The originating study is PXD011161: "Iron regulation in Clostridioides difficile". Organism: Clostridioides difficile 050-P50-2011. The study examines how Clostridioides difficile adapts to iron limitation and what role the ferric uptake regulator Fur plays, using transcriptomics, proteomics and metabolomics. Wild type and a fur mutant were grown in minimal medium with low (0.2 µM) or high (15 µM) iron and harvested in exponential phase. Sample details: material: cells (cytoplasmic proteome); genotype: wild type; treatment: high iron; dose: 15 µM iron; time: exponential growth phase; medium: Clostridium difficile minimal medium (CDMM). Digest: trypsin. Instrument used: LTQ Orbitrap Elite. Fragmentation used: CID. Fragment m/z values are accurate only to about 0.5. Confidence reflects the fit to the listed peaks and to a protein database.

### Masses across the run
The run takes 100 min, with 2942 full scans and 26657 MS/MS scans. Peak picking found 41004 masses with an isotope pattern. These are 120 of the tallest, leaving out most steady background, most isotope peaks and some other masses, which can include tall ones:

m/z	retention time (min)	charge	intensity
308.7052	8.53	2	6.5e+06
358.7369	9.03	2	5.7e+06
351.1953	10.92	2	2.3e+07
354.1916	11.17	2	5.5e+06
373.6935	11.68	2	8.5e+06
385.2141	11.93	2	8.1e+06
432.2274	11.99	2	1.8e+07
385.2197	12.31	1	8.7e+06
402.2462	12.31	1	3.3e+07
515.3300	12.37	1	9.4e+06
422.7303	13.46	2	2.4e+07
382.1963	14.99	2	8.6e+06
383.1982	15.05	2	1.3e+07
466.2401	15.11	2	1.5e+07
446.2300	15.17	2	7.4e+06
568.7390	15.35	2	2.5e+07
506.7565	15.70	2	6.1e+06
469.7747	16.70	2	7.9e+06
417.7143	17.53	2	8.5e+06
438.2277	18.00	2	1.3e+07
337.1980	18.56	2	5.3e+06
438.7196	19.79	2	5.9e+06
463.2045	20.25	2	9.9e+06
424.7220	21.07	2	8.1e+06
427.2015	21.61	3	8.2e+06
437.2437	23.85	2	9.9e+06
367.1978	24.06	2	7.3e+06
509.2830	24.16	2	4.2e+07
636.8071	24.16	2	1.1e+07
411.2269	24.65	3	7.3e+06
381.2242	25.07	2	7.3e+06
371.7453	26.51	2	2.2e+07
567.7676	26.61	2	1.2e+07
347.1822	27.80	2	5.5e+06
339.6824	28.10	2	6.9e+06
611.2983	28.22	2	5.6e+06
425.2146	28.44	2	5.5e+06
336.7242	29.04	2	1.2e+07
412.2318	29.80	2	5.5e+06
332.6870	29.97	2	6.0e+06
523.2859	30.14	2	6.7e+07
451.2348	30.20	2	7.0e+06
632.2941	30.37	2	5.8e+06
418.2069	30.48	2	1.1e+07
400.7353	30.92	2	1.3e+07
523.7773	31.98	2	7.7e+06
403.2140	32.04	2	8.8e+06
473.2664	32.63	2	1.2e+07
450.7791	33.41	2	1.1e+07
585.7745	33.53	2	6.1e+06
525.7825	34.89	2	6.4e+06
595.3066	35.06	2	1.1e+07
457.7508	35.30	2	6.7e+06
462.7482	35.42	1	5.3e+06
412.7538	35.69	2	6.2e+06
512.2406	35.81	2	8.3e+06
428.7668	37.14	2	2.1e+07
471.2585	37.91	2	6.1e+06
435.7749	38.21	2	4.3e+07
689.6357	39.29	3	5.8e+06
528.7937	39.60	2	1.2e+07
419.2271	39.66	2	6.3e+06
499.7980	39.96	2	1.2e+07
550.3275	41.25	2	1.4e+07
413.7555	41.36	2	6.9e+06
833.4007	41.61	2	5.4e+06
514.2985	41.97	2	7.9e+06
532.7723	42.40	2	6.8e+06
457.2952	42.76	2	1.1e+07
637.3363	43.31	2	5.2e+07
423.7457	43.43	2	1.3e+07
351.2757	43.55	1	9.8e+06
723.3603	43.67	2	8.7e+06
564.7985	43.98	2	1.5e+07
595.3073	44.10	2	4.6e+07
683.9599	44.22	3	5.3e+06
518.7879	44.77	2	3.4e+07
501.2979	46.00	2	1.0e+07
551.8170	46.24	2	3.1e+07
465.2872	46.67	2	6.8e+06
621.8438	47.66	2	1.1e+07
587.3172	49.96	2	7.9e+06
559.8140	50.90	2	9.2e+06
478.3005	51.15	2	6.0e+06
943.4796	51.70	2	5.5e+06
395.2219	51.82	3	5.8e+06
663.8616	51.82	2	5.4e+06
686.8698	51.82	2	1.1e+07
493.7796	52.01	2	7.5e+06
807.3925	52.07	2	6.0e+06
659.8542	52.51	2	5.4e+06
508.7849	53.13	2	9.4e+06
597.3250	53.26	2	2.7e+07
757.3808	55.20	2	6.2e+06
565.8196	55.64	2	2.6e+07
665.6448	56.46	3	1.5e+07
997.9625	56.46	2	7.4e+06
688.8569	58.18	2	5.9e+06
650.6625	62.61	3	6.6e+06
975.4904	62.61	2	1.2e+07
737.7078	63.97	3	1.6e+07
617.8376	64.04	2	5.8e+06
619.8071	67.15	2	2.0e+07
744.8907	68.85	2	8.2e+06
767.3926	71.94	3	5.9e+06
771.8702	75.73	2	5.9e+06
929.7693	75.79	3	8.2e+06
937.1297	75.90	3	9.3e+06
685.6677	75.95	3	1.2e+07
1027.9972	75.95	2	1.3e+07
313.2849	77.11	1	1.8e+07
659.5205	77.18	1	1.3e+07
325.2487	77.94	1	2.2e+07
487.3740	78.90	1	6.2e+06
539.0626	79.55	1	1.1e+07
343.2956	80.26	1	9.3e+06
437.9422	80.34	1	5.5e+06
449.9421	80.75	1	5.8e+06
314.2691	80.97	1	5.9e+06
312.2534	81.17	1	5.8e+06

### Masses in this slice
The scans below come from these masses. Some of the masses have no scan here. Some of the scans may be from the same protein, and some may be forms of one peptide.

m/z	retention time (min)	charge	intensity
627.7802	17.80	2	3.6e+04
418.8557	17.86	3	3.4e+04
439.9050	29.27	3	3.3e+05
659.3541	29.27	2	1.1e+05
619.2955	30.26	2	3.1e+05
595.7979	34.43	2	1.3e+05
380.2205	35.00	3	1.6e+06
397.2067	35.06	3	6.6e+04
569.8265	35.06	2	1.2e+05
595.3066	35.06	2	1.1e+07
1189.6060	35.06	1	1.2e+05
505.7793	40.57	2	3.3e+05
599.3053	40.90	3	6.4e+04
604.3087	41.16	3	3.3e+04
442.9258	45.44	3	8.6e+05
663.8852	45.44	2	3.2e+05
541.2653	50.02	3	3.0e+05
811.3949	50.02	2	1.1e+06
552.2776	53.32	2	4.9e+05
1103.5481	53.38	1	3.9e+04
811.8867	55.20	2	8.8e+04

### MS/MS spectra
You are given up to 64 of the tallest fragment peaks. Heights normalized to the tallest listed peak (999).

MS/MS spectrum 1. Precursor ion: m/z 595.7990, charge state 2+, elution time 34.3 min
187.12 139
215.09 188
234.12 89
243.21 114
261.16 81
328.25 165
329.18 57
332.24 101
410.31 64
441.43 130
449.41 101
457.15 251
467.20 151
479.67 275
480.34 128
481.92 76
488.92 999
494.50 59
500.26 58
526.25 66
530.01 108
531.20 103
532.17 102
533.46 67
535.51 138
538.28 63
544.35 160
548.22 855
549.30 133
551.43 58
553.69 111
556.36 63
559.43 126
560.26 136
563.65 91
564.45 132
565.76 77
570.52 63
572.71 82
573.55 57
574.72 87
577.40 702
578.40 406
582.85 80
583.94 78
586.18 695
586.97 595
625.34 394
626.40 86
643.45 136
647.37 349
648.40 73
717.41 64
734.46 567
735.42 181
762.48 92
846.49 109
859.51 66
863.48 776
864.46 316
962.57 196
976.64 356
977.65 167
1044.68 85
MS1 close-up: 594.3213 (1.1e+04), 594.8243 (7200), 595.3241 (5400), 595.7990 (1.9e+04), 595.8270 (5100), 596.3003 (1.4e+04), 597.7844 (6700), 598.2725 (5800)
Candidate: DVIESVN(+0.98)TANK
Reliability: 0.90
Protein: P-type Ca(2+) transporter (BN1095_260025, A0A069A961)
Peak labels: {"187.12": "a2+", "215.09": "b2+", "243.21": "y2-H2O+", "261.16": "y2+", "328.25": "b3+", "332.24": "y3+", "457.15": "b4+", "488.92": "y9++", "526.25": "b5-H2O+", "538.28": "y10++", "544.35": "b5+", "548.22": "y5+", "549.30": "y5+ iso1", "625.34": "b6-H2O+", "626.40": "b6-H2O+ iso1", "643.45": "b6+", "647.37": "y6+", "648.40": "y6+ iso1", "717.41": "y7-NH3+", "734.46": "y7+", "735.42": "y7+ iso1", "846.49": "y8-NH3+", "859.51": "b8+", "863.48": "y8+", "864.46": "y8+ iso1", "976.64": "y9+", "977.65": "y9+ iso1", "1044.68": "b10+"}

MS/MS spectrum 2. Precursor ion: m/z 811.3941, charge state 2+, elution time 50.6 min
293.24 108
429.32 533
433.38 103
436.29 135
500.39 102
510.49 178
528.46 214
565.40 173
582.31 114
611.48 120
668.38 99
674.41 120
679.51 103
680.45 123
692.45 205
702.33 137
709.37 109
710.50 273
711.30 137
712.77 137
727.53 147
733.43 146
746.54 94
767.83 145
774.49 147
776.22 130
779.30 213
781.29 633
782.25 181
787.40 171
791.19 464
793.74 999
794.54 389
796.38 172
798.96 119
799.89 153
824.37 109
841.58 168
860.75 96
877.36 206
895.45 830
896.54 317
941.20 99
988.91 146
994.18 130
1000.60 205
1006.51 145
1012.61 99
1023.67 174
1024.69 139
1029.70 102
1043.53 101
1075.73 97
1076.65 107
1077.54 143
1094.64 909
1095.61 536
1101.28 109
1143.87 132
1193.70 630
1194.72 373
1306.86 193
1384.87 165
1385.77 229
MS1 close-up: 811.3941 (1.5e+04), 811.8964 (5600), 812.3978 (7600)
Candidate: NSNIVAQNPFTSDSK
Reliability: 0.99
Protein: P-type Ca(2+) transporter (BN1095_260025, A0A069A961)
Peak labels: {"429.32": "b4+", "436.29": "y4+", "500.39": "a5+", "510.49": "b5-H2O+", "528.46": "b5+", "582.31": "b6-NH3+", "709.37": "b7-H2O+", "710.50": "b7-NH3+", "727.53": "b7+", "781.29": "y7+", "782.25": "y7+ iso1", "841.58": "b8+", "895.45": "y8+", "896.54": "y8+ iso1", "1006.51": "y9-NH3+", "1023.67": "y9+", "1024.69": "y9+ iso1", "1076.65": "y10-H2O+", "1094.64": "y10+", "1095.61": "y10+ iso1", "1193.70": "y11+", "1194.72": "y11+ iso1", "1306.86": "y12+"}

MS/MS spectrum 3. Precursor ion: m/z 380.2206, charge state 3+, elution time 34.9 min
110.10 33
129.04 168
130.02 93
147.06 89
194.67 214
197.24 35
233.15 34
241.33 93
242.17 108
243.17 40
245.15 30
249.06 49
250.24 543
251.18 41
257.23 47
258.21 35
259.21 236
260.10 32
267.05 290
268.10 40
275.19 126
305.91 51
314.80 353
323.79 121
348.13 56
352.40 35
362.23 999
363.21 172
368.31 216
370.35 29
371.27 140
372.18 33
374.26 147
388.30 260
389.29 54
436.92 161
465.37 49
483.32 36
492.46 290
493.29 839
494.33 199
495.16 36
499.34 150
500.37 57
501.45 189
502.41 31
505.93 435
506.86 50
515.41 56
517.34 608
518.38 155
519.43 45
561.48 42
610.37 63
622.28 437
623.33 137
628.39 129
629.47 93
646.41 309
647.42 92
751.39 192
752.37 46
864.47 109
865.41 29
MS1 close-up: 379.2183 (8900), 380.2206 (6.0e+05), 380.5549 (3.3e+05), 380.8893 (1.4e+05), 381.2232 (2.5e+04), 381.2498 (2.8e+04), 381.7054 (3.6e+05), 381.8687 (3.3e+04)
Candidate: HEILEEIKK
Reliability: 0.99
Protein: P-type Ca(2+) transporter (BN1095_260025, A0A069A961)
Peak labels: {"147.06": "y1+", "194.67": "y3++", "249.06": "b2-H2O+", "250.24": "y4-H2O++", "257.23": "y2-H2O+", "259.21": "y4++", "267.05": "b2+", "275.19": "y2+", "314.80": "y5-H2O++", "323.79": "y5++", "362.23": "b3-H2O+", "363.21": "b3-H2O+ iso1", "370.35": "y3-H2O+", "371.27": "y3-NH3+ or y6-H2O++", "374.26": "precursor-H2O+++", "388.30": "y3+", "389.29": "y3+ iso1", "436.92": "y7++", "492.46": "y8-H2O++", "493.29": "b4+", "494.33": "b4+ iso1", "499.34": "y4-H2O+", "501.45": "y8++", "517.34": "y4+", "518.38": "y4+ iso1", "622.28": "b5+", "623.33": "b5+ iso1", "628.39": "y5-H2O+", "646.41": "y5+", "647.42": "y5+ iso1", "751.39": "b6+", "752.37": "b6+ iso1", "864.47": "b7+", "865.41": "b7+ iso1"}

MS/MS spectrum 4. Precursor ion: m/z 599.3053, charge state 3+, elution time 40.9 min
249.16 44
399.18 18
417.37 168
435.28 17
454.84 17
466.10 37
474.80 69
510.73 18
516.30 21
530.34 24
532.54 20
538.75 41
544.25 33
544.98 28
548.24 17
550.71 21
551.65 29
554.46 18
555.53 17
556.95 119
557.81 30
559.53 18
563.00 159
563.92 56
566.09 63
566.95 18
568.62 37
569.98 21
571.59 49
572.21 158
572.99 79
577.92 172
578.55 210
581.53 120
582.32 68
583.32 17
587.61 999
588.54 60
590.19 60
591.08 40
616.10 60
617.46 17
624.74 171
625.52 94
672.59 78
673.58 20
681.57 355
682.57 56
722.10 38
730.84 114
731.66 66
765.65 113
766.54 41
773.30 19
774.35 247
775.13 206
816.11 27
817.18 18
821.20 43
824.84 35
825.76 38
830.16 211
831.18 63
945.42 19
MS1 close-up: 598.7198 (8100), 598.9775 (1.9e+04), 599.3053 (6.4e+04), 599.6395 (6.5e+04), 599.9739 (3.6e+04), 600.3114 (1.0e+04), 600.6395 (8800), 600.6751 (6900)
Candidate: M(+15.99)TSVIGQDN(+0.98)HHVLLSK
Reliability: 0.95
Protein: P-type Ca(2+) transporter (BN1095_260025, A0A069A961)
Peak labels: {"249.16": "b2+", "474.80": "y8++", "530.34": "b5-H2O+", "624.74": "y11++", "681.57": "y12++", "730.84": "y13++", "765.65": "y14-H2O++", "774.35": "y14++"}

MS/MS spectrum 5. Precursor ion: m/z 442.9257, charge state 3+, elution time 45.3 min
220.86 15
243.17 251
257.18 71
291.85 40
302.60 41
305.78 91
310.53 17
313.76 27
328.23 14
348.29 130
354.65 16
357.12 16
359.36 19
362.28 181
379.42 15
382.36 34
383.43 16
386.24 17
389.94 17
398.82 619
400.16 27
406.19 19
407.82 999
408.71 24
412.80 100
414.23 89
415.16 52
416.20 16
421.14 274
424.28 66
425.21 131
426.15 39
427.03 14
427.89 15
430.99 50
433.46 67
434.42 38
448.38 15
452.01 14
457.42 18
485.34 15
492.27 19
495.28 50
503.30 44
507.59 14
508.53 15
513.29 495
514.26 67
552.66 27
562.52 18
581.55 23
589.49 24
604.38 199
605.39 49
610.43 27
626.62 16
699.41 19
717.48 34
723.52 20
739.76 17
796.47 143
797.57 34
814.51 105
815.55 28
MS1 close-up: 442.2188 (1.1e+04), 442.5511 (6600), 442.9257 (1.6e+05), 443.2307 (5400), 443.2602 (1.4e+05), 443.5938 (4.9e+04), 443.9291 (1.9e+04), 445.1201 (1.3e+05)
Candidate: GKDIVPLTENIK
Reliability: 0.99
Protein: P-type Ca(2+) transporter (BN1095_260025, A0A069A961)
Peak labels: {"243.17": "y2-NH3+", "257.18": "b5++", "305.78": "b6++", "362.28": "b7++", "398.82": "y7-H2O++", "407.82": "y7++", "412.80": "b8++", "414.23": "b4+", "495.28": "b5-H2O+", "503.30": "y4+", "513.29": "b5+", "514.26": "b5+ iso1", "604.38": "y5+", "605.39": "y5+ iso1", "610.43": "b6+", "717.48": "y6+", "796.47": "y7-H2O+ or a8+", "814.51": "y7+", "815.55": "y7+ iso1"}

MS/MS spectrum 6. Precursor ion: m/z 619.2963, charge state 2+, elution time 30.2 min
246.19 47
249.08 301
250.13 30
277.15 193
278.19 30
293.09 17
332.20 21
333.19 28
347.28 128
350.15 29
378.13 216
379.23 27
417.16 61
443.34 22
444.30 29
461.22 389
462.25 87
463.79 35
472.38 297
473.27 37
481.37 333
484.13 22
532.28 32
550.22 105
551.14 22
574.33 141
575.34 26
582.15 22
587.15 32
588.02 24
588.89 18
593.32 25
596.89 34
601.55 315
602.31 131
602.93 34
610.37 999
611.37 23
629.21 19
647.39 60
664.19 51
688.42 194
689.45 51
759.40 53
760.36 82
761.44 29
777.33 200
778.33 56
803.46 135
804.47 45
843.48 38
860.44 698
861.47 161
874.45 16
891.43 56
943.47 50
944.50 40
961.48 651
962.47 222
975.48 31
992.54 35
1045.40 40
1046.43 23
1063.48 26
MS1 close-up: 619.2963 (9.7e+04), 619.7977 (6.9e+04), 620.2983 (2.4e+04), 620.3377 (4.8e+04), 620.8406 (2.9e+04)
Candidate: M(+31.99)LTGDNINTAR
Reliability: 0.75
Protein: P-type Ca(2+) transporter (BN1095_260025, A0A069A961), if the peptide is right
Peak labels: {"246.19": "y2+", "249.08": "a2+", "277.15": "b2+", "347.28": "y3+", "350.15": "a3+", "378.13": "b3+", "379.23": "b3+ iso1", "417.16": "b4-H2O+", "443.34": "y4-H2O+", "444.30": "y4-NH3+", "461.22": "y4+", "462.25": "y4+ iso1", "472.38": "y9-H2O++", "481.37": "y9++", "532.28": "b5-H2O+", "550.22": "b5+", "551.14": "b5+ iso1", "574.33": "y5+", "575.34": "y5+ iso1", "610.37": "precursor-H2O++", "664.19": "b6+", "688.42": "y6+", "689.45": "y6+ iso1", "759.40": "b7-H2O+", "760.36": "b7-NH3+", "761.44": "b7-NH3+ iso1", "777.33": "b7+", "778.33": "b7+ iso1", "803.46": "y7+", "804.47": "y7+ iso1", "843.48": "y8-NH3+", "860.44": "y8+", "861.47": "y8+ iso1", "874.45": "b8-NH3+", "891.43": "b8+", "943.47": "y9-H2O+", "961.48": "y9+", "962.47": "y9+ iso1", "975.48": "b9-NH3+", "992.54": "b9+", "1045.40": "b10-H2O+", "1063.48": "b10+"}

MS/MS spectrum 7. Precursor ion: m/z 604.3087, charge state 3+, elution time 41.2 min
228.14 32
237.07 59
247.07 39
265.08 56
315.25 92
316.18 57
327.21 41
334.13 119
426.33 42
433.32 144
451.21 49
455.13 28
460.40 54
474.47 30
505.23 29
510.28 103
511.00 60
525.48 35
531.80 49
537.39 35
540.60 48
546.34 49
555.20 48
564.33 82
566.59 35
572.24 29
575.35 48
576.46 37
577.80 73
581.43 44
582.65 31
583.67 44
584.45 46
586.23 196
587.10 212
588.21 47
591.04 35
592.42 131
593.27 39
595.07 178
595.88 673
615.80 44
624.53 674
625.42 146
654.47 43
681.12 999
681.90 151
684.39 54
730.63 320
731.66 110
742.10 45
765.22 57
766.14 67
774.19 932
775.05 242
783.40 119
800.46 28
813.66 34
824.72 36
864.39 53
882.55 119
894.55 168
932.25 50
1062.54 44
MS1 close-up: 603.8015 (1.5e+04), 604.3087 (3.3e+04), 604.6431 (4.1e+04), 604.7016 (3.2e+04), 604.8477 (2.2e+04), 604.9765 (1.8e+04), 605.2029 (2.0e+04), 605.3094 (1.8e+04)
Relative to scan 4, this peptide measures about 15.01 Da heavier. Shared peaks include that scan's y8++, y11++, y12++, y13++ and y14++.
Candidate: M(+31.99)TSVIGQDNHHVLLSK
Reliability: 0.90
Protein: P-type Ca(2+) transporter (BN1095_260025, A0A069A961)
Peak labels: {"237.07": "a2+", "247.07": "b2-H2O+", "265.08": "b2+", "334.13": "b3-H2O+", "451.21": "b4+", "460.40": "y4+", "474.47": "y8++", "531.80": "y9++", "546.34": "b5-H2O+", "564.33": "b5+", "587.10": "y10-H2O++", "595.88": "y10++", "624.53": "y11++", "681.12": "y12++", "730.63": "y13++", "774.19": "y14++", "864.39": "b8+", "1062.54": "y9+"}

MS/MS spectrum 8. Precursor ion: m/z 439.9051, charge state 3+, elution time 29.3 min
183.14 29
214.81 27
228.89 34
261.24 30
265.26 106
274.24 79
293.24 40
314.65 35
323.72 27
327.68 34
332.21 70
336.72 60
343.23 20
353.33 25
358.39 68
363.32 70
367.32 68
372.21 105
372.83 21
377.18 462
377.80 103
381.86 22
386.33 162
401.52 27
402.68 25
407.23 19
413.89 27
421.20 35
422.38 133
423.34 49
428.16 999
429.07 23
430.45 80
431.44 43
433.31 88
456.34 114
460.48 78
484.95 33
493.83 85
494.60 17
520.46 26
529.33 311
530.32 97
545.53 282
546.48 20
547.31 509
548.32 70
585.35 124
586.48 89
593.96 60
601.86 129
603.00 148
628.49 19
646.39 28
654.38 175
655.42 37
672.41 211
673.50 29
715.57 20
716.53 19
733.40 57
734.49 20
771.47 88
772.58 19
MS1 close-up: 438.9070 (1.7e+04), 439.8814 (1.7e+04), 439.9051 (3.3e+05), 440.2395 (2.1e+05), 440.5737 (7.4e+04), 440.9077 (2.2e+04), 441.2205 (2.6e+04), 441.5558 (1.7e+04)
Candidate: KDVIESVNTANK
Reliability: 0.99
Protein: P-type Ca(2+) transporter (BN1095_260025, A0A069A961)
Peak labels: {"261.24": "y2+", "323.72": "y6++", "332.21": "y3+", "336.72": "b6++", "343.23": "b3+", "367.32": "y7++", "377.18": "b7-H2O++", "386.33": "b7++", "433.31": "y4+", "456.34": "b4+", "493.83": "b9++", "529.33": "b10++", "547.31": "y5+", "548.32": "y5+ iso1", "585.35": "b5+", "646.39": "y6+", "654.38": "b6-H2O+", "672.41": "b6+", "673.50": "b6+ iso1", "733.40": "y7+", "734.49": "y7+ iso1", "771.47": "b7+", "772.58": "b7+ iso1"}

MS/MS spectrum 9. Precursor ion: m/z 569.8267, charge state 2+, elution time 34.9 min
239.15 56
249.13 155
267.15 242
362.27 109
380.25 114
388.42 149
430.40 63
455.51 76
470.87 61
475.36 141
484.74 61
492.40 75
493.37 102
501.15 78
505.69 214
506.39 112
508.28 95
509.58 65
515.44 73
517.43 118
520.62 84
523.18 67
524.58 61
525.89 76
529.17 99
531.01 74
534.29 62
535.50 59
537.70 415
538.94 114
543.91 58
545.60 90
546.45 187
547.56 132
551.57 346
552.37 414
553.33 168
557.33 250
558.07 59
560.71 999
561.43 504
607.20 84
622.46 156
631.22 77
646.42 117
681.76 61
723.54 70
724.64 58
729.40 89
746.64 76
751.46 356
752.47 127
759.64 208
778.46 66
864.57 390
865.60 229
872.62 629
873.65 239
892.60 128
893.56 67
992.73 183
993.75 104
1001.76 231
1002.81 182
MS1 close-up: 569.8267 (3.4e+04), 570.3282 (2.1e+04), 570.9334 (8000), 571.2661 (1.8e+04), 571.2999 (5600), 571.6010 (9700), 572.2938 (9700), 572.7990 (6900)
Same neutral mass as scan 3, at another charge and at about the same time. Shared peaks include that scan's b2+, b4+, b5+, b6+, b7+, y3+, y4+ and y5+.
Candidate: HEILEEIKK
Reliability: 0.99
Protein: P-type Ca(2+) transporter (BN1095_260025, A0A069A961)
Peak labels: {"239.15": "a2+", "249.13": "b2-H2O+", "267.15": "b2+", "362.27": "b3-H2O+", "380.25": "b3+", "388.42": "y3+", "475.36": "b4-H2O+", "493.37": "b4+", "517.43": "y4+", "560.71": "precursor-H2O++", "622.46": "b5+", "646.42": "y5+", "723.54": "a6+", "751.46": "b6+", "752.47": "b6+ iso1", "759.64": "y6+", "864.57": "b7+", "865.60": "b7+ iso1", "872.62": "y7+", "873.65": "y7+ iso1", "992.73": "b8+", "993.75": "b8+ iso1", "1001.76": "y8+", "1002.81": "y8+ iso1"}

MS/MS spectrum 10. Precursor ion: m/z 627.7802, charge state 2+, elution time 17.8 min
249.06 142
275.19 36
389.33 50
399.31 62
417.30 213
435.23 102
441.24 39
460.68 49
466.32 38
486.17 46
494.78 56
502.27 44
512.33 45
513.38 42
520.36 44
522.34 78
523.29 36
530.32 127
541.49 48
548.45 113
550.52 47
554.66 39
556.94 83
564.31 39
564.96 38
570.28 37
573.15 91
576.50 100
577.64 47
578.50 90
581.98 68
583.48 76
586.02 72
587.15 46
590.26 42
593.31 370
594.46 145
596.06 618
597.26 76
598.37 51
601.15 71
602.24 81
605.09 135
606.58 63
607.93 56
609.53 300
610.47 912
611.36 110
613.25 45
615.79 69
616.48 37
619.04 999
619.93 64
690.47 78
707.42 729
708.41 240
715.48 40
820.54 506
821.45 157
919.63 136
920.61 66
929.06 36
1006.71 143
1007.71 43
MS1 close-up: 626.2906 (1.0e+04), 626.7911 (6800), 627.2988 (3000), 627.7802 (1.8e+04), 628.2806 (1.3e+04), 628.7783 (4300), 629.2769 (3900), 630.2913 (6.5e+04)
Candidate: M(+15.99)TSVIGQDNHH
Reliability: 0.99
Protein: P-type Ca(2+) transporter (BN1095_260025, A0A069A961)
Peak labels: {"249.06": "b2+", "275.19": "y2-H2O+", "389.33": "y3-H2O+", "417.30": "b4-H2O+", "435.23": "b4+", "522.34": "y4+", "523.29": "y4+ iso1", "530.32": "b5-H2O+", "548.45": "b5+", "619.04": "precursor-H2O++", "690.47": "y6-NH3+", "707.42": "y6+", "708.41": "y6+ iso1", "715.48": "b7-H2O+", "820.54": "y7+", "821.45": "y7+ iso1", "919.63": "y8+", "920.61": "y8+ iso1", "1006.71": "y9+", "1007.71": "y9+ iso1"}

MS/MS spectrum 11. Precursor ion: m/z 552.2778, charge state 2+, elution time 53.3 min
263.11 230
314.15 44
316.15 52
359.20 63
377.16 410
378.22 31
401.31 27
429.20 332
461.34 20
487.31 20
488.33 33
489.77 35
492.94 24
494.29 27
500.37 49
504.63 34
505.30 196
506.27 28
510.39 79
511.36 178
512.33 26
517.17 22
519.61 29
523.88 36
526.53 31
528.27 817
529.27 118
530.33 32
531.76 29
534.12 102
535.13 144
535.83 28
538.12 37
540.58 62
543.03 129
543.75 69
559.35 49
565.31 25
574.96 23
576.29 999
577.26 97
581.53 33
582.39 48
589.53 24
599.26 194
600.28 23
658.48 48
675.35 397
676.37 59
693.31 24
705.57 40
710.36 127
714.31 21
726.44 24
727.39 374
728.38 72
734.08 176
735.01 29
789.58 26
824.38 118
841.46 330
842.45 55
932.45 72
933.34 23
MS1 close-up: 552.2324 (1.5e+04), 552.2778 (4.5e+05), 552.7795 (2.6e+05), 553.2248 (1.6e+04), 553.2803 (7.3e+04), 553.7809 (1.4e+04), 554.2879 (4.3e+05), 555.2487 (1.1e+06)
Against scan 2, this peptide measures about 518.23 Da lighter. The peaks in common include that scan's b4+, b5+, b7+ and b8+. Moved by the same mass: that scan's y7+ to 263.11 (y2+ here), y8+ to 377.16 (y3+ here), y9+ to 505.30 (y4+ here), y10+ to 576.29 (y5+ here), y11+ to 675.35 (y6+ here).
Candidate: NSNIVAQNPF
Reliability: 0.99
Protein: P-type Ca(2+) transporter (BN1095_260025, A0A069A961)
Peak labels: {"263.11": "y2+", "316.15": "b3+", "359.20": "y3-H2O+", "377.16": "y3+", "378.22": "y3+ iso1", "401.31": "a4+", "429.20": "b4+", "487.31": "y4-H2O+", "505.30": "y4+", "506.27": "y4+ iso1", "511.36": "b5-NH3+", "512.33": "b5-NH3+ iso1", "528.27": "b5+", "529.27": "b5+ iso1", "543.03": "precursor-H2O++", "576.29": "y5+", "577.26": "y5+ iso1", "599.26": "b6+", "600.28": "b6+ iso1", "675.35": "y6+", "676.37": "y6+ iso1", "710.36": "b7-NH3+", "727.39": "b7+", "728.38": "b7+ iso1", "824.38": "b8-NH3+", "841.46": "b8+", "842.45": "b8+ iso1"}

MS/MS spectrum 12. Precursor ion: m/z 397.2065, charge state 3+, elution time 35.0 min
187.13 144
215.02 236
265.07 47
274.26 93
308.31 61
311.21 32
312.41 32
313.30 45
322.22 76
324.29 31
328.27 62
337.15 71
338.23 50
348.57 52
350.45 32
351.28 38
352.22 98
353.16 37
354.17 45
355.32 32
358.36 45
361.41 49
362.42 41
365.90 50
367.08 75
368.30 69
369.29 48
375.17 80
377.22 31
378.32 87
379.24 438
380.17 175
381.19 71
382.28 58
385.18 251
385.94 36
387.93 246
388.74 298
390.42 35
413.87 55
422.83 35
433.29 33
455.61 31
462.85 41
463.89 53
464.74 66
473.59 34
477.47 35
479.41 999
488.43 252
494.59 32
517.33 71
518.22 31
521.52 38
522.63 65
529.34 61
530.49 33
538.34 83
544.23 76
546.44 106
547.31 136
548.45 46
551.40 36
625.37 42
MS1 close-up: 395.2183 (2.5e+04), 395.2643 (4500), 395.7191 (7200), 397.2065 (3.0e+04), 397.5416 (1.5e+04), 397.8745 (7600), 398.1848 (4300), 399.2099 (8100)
Against scan 1, the neutral mass is about 0.99 Da lighter. The peaks in common include scan 1's b2+, b5+ and y9++.
Candidate: DVIESVNTANK
Reliability: 0.99
Protein: P-type Ca(2+) transporter (BN1095_260025, A0A069A961)
Peak labels: {"187.13": "a2+", "215.02": "b2+", "274.26": "y5++", "379.24": "b7++", "433.29": "y4+", "479.41": "y9-H2O++", "488.43": "y9++", "544.23": "b5+", "547.31": "y5+", "548.45": "y5+ iso1"}

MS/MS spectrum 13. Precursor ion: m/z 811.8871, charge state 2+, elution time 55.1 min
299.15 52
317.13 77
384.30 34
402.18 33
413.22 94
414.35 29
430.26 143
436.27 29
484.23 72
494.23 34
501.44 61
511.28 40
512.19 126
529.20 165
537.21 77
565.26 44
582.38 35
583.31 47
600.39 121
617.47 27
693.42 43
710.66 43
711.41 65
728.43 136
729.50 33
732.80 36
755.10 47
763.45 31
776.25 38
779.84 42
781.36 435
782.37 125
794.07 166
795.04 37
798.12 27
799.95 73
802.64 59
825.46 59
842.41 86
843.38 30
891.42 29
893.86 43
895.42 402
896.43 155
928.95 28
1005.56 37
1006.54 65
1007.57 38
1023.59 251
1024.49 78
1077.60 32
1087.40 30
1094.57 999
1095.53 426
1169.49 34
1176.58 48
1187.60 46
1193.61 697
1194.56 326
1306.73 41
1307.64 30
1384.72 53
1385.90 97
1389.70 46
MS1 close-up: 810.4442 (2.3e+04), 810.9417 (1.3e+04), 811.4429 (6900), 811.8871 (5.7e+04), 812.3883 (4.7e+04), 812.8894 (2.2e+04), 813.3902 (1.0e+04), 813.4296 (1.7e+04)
Relative to scan 2, this peptide measures about 0.99 Da heavier. The peaks in common include scan 2's y4+, y7+, y8+, y9+, y10+, y11+ and y12+.
Candidate: N(+0.98)SNIVAQNPFTSDSK
Reliability: 0.55
Close rivals: NSN(+0.98)IVAQNPFTSDSK (prob. 0.40)
Protein: P-type Ca(2+) transporter (BN1095_260025, A0A069A961)
Peak labels for the leading candidate: {"299.15": "b3-H2O+", "317.13": "b3+", "402.18": "a4+", "413.22": "b4-NH3+", "414.35": "b4-NH3+ iso1", "430.26": "b4+", "436.27": "y4+", "511.28": "b5-H2O+", "512.19": "b5-NH3+ or y9++", "529.20": "b5+", "537.21": "y5+", "582.38": "b6-H2O+", "583.31": "b6-NH3+", "600.39": "b6+", "728.43": "b7+", "729.50": "b7+ iso1", "763.45": "y7-H2O+", "781.36": "y7+", "782.37": "y7+ iso1", "825.46": "b8-NH3+", "842.41": "b8+", "843.38": "b8+ iso1", "895.42": "y8+", "896.43": "y8+ iso1", "1005.56": "y9-H2O+", "1006.54": "y9-NH3+", "1007.57": "y9-NH3+ iso1", "1023.59": "y9+", "1024.49": "y9+ iso1", "1077.60": "y10-NH3+", "1094.57": "y10+", "1095.53": "y10+ iso1", "1169.49": "b11-H2O+", "1176.58": "y11-NH3+", "1187.60": "b11+", "1193.61": "y11+", "1194.56": "y11+ iso1", "1306.73": "y12+", "1307.64": "y12+ iso1", "1389.70": "b13+"}

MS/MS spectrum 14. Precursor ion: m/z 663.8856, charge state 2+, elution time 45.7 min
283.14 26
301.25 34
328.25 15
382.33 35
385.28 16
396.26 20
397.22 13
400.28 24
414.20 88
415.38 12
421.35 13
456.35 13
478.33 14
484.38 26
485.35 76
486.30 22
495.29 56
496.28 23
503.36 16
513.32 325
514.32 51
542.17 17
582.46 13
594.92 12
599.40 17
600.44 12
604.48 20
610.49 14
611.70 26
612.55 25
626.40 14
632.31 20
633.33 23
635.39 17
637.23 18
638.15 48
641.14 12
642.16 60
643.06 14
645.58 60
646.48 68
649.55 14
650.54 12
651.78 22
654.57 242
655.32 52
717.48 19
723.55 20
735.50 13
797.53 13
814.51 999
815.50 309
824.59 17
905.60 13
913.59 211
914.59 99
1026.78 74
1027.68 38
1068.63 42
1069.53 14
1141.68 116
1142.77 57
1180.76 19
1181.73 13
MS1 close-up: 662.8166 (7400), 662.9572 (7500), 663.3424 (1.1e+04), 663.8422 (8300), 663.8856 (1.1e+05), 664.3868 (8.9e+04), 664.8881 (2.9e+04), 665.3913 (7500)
The same neutral mass as scan 5, in a different charge state and at about the same time. The peaks in common include that scan's b4+, b5+, y5+ and y7+.
Candidate: GKDIVPLTENIK
Reliability: 0.99
Protein: P-type Ca(2+) transporter (BN1095_260025, A0A069A961)
Peak labels: {"283.14": "b3-H2O+", "301.25": "b3+", "396.26": "b4-H2O+", "414.20": "b4+", "415.38": "b4+ iso1", "495.29": "b5-H2O+", "513.32": "b5+", "514.32": "b5+ iso1", "604.48": "y5+", "654.57": "precursor-H2O++", "814.51": "y7+", "815.50": "y7+ iso1", "913.59": "y8+", "914.59": "y8+ iso1", "1026.78": "y9+", "1027.68": "y9+ iso1", "1141.68": "y10+", "1142.77": "y10+ iso1"}

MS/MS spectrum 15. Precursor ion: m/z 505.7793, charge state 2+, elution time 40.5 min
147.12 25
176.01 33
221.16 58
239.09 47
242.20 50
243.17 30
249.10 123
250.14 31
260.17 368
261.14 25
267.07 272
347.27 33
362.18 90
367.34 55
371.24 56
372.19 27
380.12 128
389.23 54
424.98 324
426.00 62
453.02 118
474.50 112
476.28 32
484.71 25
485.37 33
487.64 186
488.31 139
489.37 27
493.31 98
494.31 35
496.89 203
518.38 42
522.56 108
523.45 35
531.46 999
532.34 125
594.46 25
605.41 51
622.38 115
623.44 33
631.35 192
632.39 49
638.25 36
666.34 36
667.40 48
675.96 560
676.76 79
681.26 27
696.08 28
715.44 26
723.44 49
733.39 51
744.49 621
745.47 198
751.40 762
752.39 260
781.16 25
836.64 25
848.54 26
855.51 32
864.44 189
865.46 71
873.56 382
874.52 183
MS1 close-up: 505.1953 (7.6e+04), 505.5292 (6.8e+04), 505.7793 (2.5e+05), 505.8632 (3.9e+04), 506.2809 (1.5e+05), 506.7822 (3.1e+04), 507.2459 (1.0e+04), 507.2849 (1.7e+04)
Relative to scan 9, this peptide measures about 128.09 Da lighter. Shared peaks include scan 9's b2+, b3+, b4+, b5+, b6+ and b7+. Shifted by that mass: scan 9's y3+ to 260.17 (y2+ here), y4+ to 389.23 (y3+ here), y5+ to 518.38 (y4+ here), y6+ to 631.35 (y5+ here), y7+ to 744.49 (y6+ here).
Candidate: HEILEEIK
Reliability: 0.99
Protein: P-type Ca(2+) transporter (BN1095_260025, A0A069A961)
Peak labels: {"147.12": "y1+", "239.09": "a2+", "242.20": "y2-H2O+", "249.10": "b2-H2O+", "260.17": "y2+", "267.07": "b2+", "362.18": "b3-H2O+", "371.24": "y3-H2O+", "380.12": "b3+", "389.23": "y3+", "493.31": "b4+", "494.31": "b4+ iso1", "496.89": "precursor-H2O++", "518.38": "y4+", "622.38": "b5+", "623.44": "b5+ iso1", "631.35": "y5+", "632.39": "y5+ iso1", "733.39": "b6-H2O+", "744.49": "y6+", "745.47": "y6+ iso1", "751.40": "b6+", "752.39": "b6+ iso1", "855.51": "y7-H2O+", "864.44": "b7+", "865.46": "b7+ iso1", "873.56": "y7+", "874.52": "y7+ iso1"}

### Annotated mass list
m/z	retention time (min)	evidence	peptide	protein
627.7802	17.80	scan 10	M(+15.99)TSVIGQDNHH	P-type Ca(2+) transporter (A0A069A961)
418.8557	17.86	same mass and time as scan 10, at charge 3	M(+15.99)TSVIGQDNHH	P-type Ca(2+) transporter (A0A069A961)
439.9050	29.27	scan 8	KDVIESVNTANK	P-type Ca(2+) transporter (A0A069A961)
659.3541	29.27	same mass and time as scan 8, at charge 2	KDVIESVNTANK	P-type Ca(2+) transporter (A0A069A961)
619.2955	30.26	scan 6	M(+31.99)LTGDNINTAR (uncertain)	P-type Ca(2+) transporter (A0A069A961), if the peptide is right
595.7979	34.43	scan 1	DVIESVN(+0.98)TANK	P-type Ca(2+) transporter (A0A069A961)
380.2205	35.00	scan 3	HEILEEIKK	P-type Ca(2+) transporter (A0A069A961)
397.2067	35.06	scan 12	DVIESVNTANK	P-type Ca(2+) transporter (A0A069A961)
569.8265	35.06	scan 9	HEILEEIKK	P-type Ca(2+) transporter (A0A069A961)
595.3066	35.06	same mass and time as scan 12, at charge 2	DVIESVNTANK	P-type Ca(2+) transporter (A0A069A961)
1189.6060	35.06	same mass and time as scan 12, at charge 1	DVIESVNTANK	P-type Ca(2+) transporter (A0A069A961)
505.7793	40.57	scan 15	HEILEEIK	P-type Ca(2+) transporter (A0A069A961)
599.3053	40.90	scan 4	M(+15.99)TSVIGQDN(+0.98)HHVLLSK	P-type Ca(2+) transporter (A0A069A961)
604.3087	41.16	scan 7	M(+31.99)TSVIGQDNHHVLLSK	P-type Ca(2+) transporter (A0A069A961)
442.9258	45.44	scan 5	GKDIVPLTENIK	P-type Ca(2+) transporter (A0A069A961)
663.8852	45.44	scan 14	GKDIVPLTENIK	P-type Ca(2+) transporter (A0A069A961)
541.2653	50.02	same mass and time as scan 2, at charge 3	NSNIVAQNPFTSDSK	P-type Ca(2+) transporter (A0A069A961)
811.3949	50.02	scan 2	NSNIVAQNPFTSDSK	P-type Ca(2+) transporter (A0A069A961)
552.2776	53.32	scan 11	NSNIVAQNPF	P-type Ca(2+) transporter (A0A069A961)
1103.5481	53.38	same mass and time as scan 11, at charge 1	NSNIVAQNPF	P-type Ca(2+) transporter (A0A069A961)
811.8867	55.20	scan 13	N(+0.98)SNIVAQNPFTSDSK (site uncertain)	P-type Ca(2+) transporter (A0A069A961)

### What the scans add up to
- Scans 1, 2, 3, 4, 5, 7, 8, 9, 10, 11, 12, 13, 14 and 15: 9 peptides of P-type Ca(2+) transporter (BN1095_260025, A0A069A961). These scans cover residues 446-460, 462-477, 493-513 and 568-579 of its 923 residues. Scan 6 may belong here too.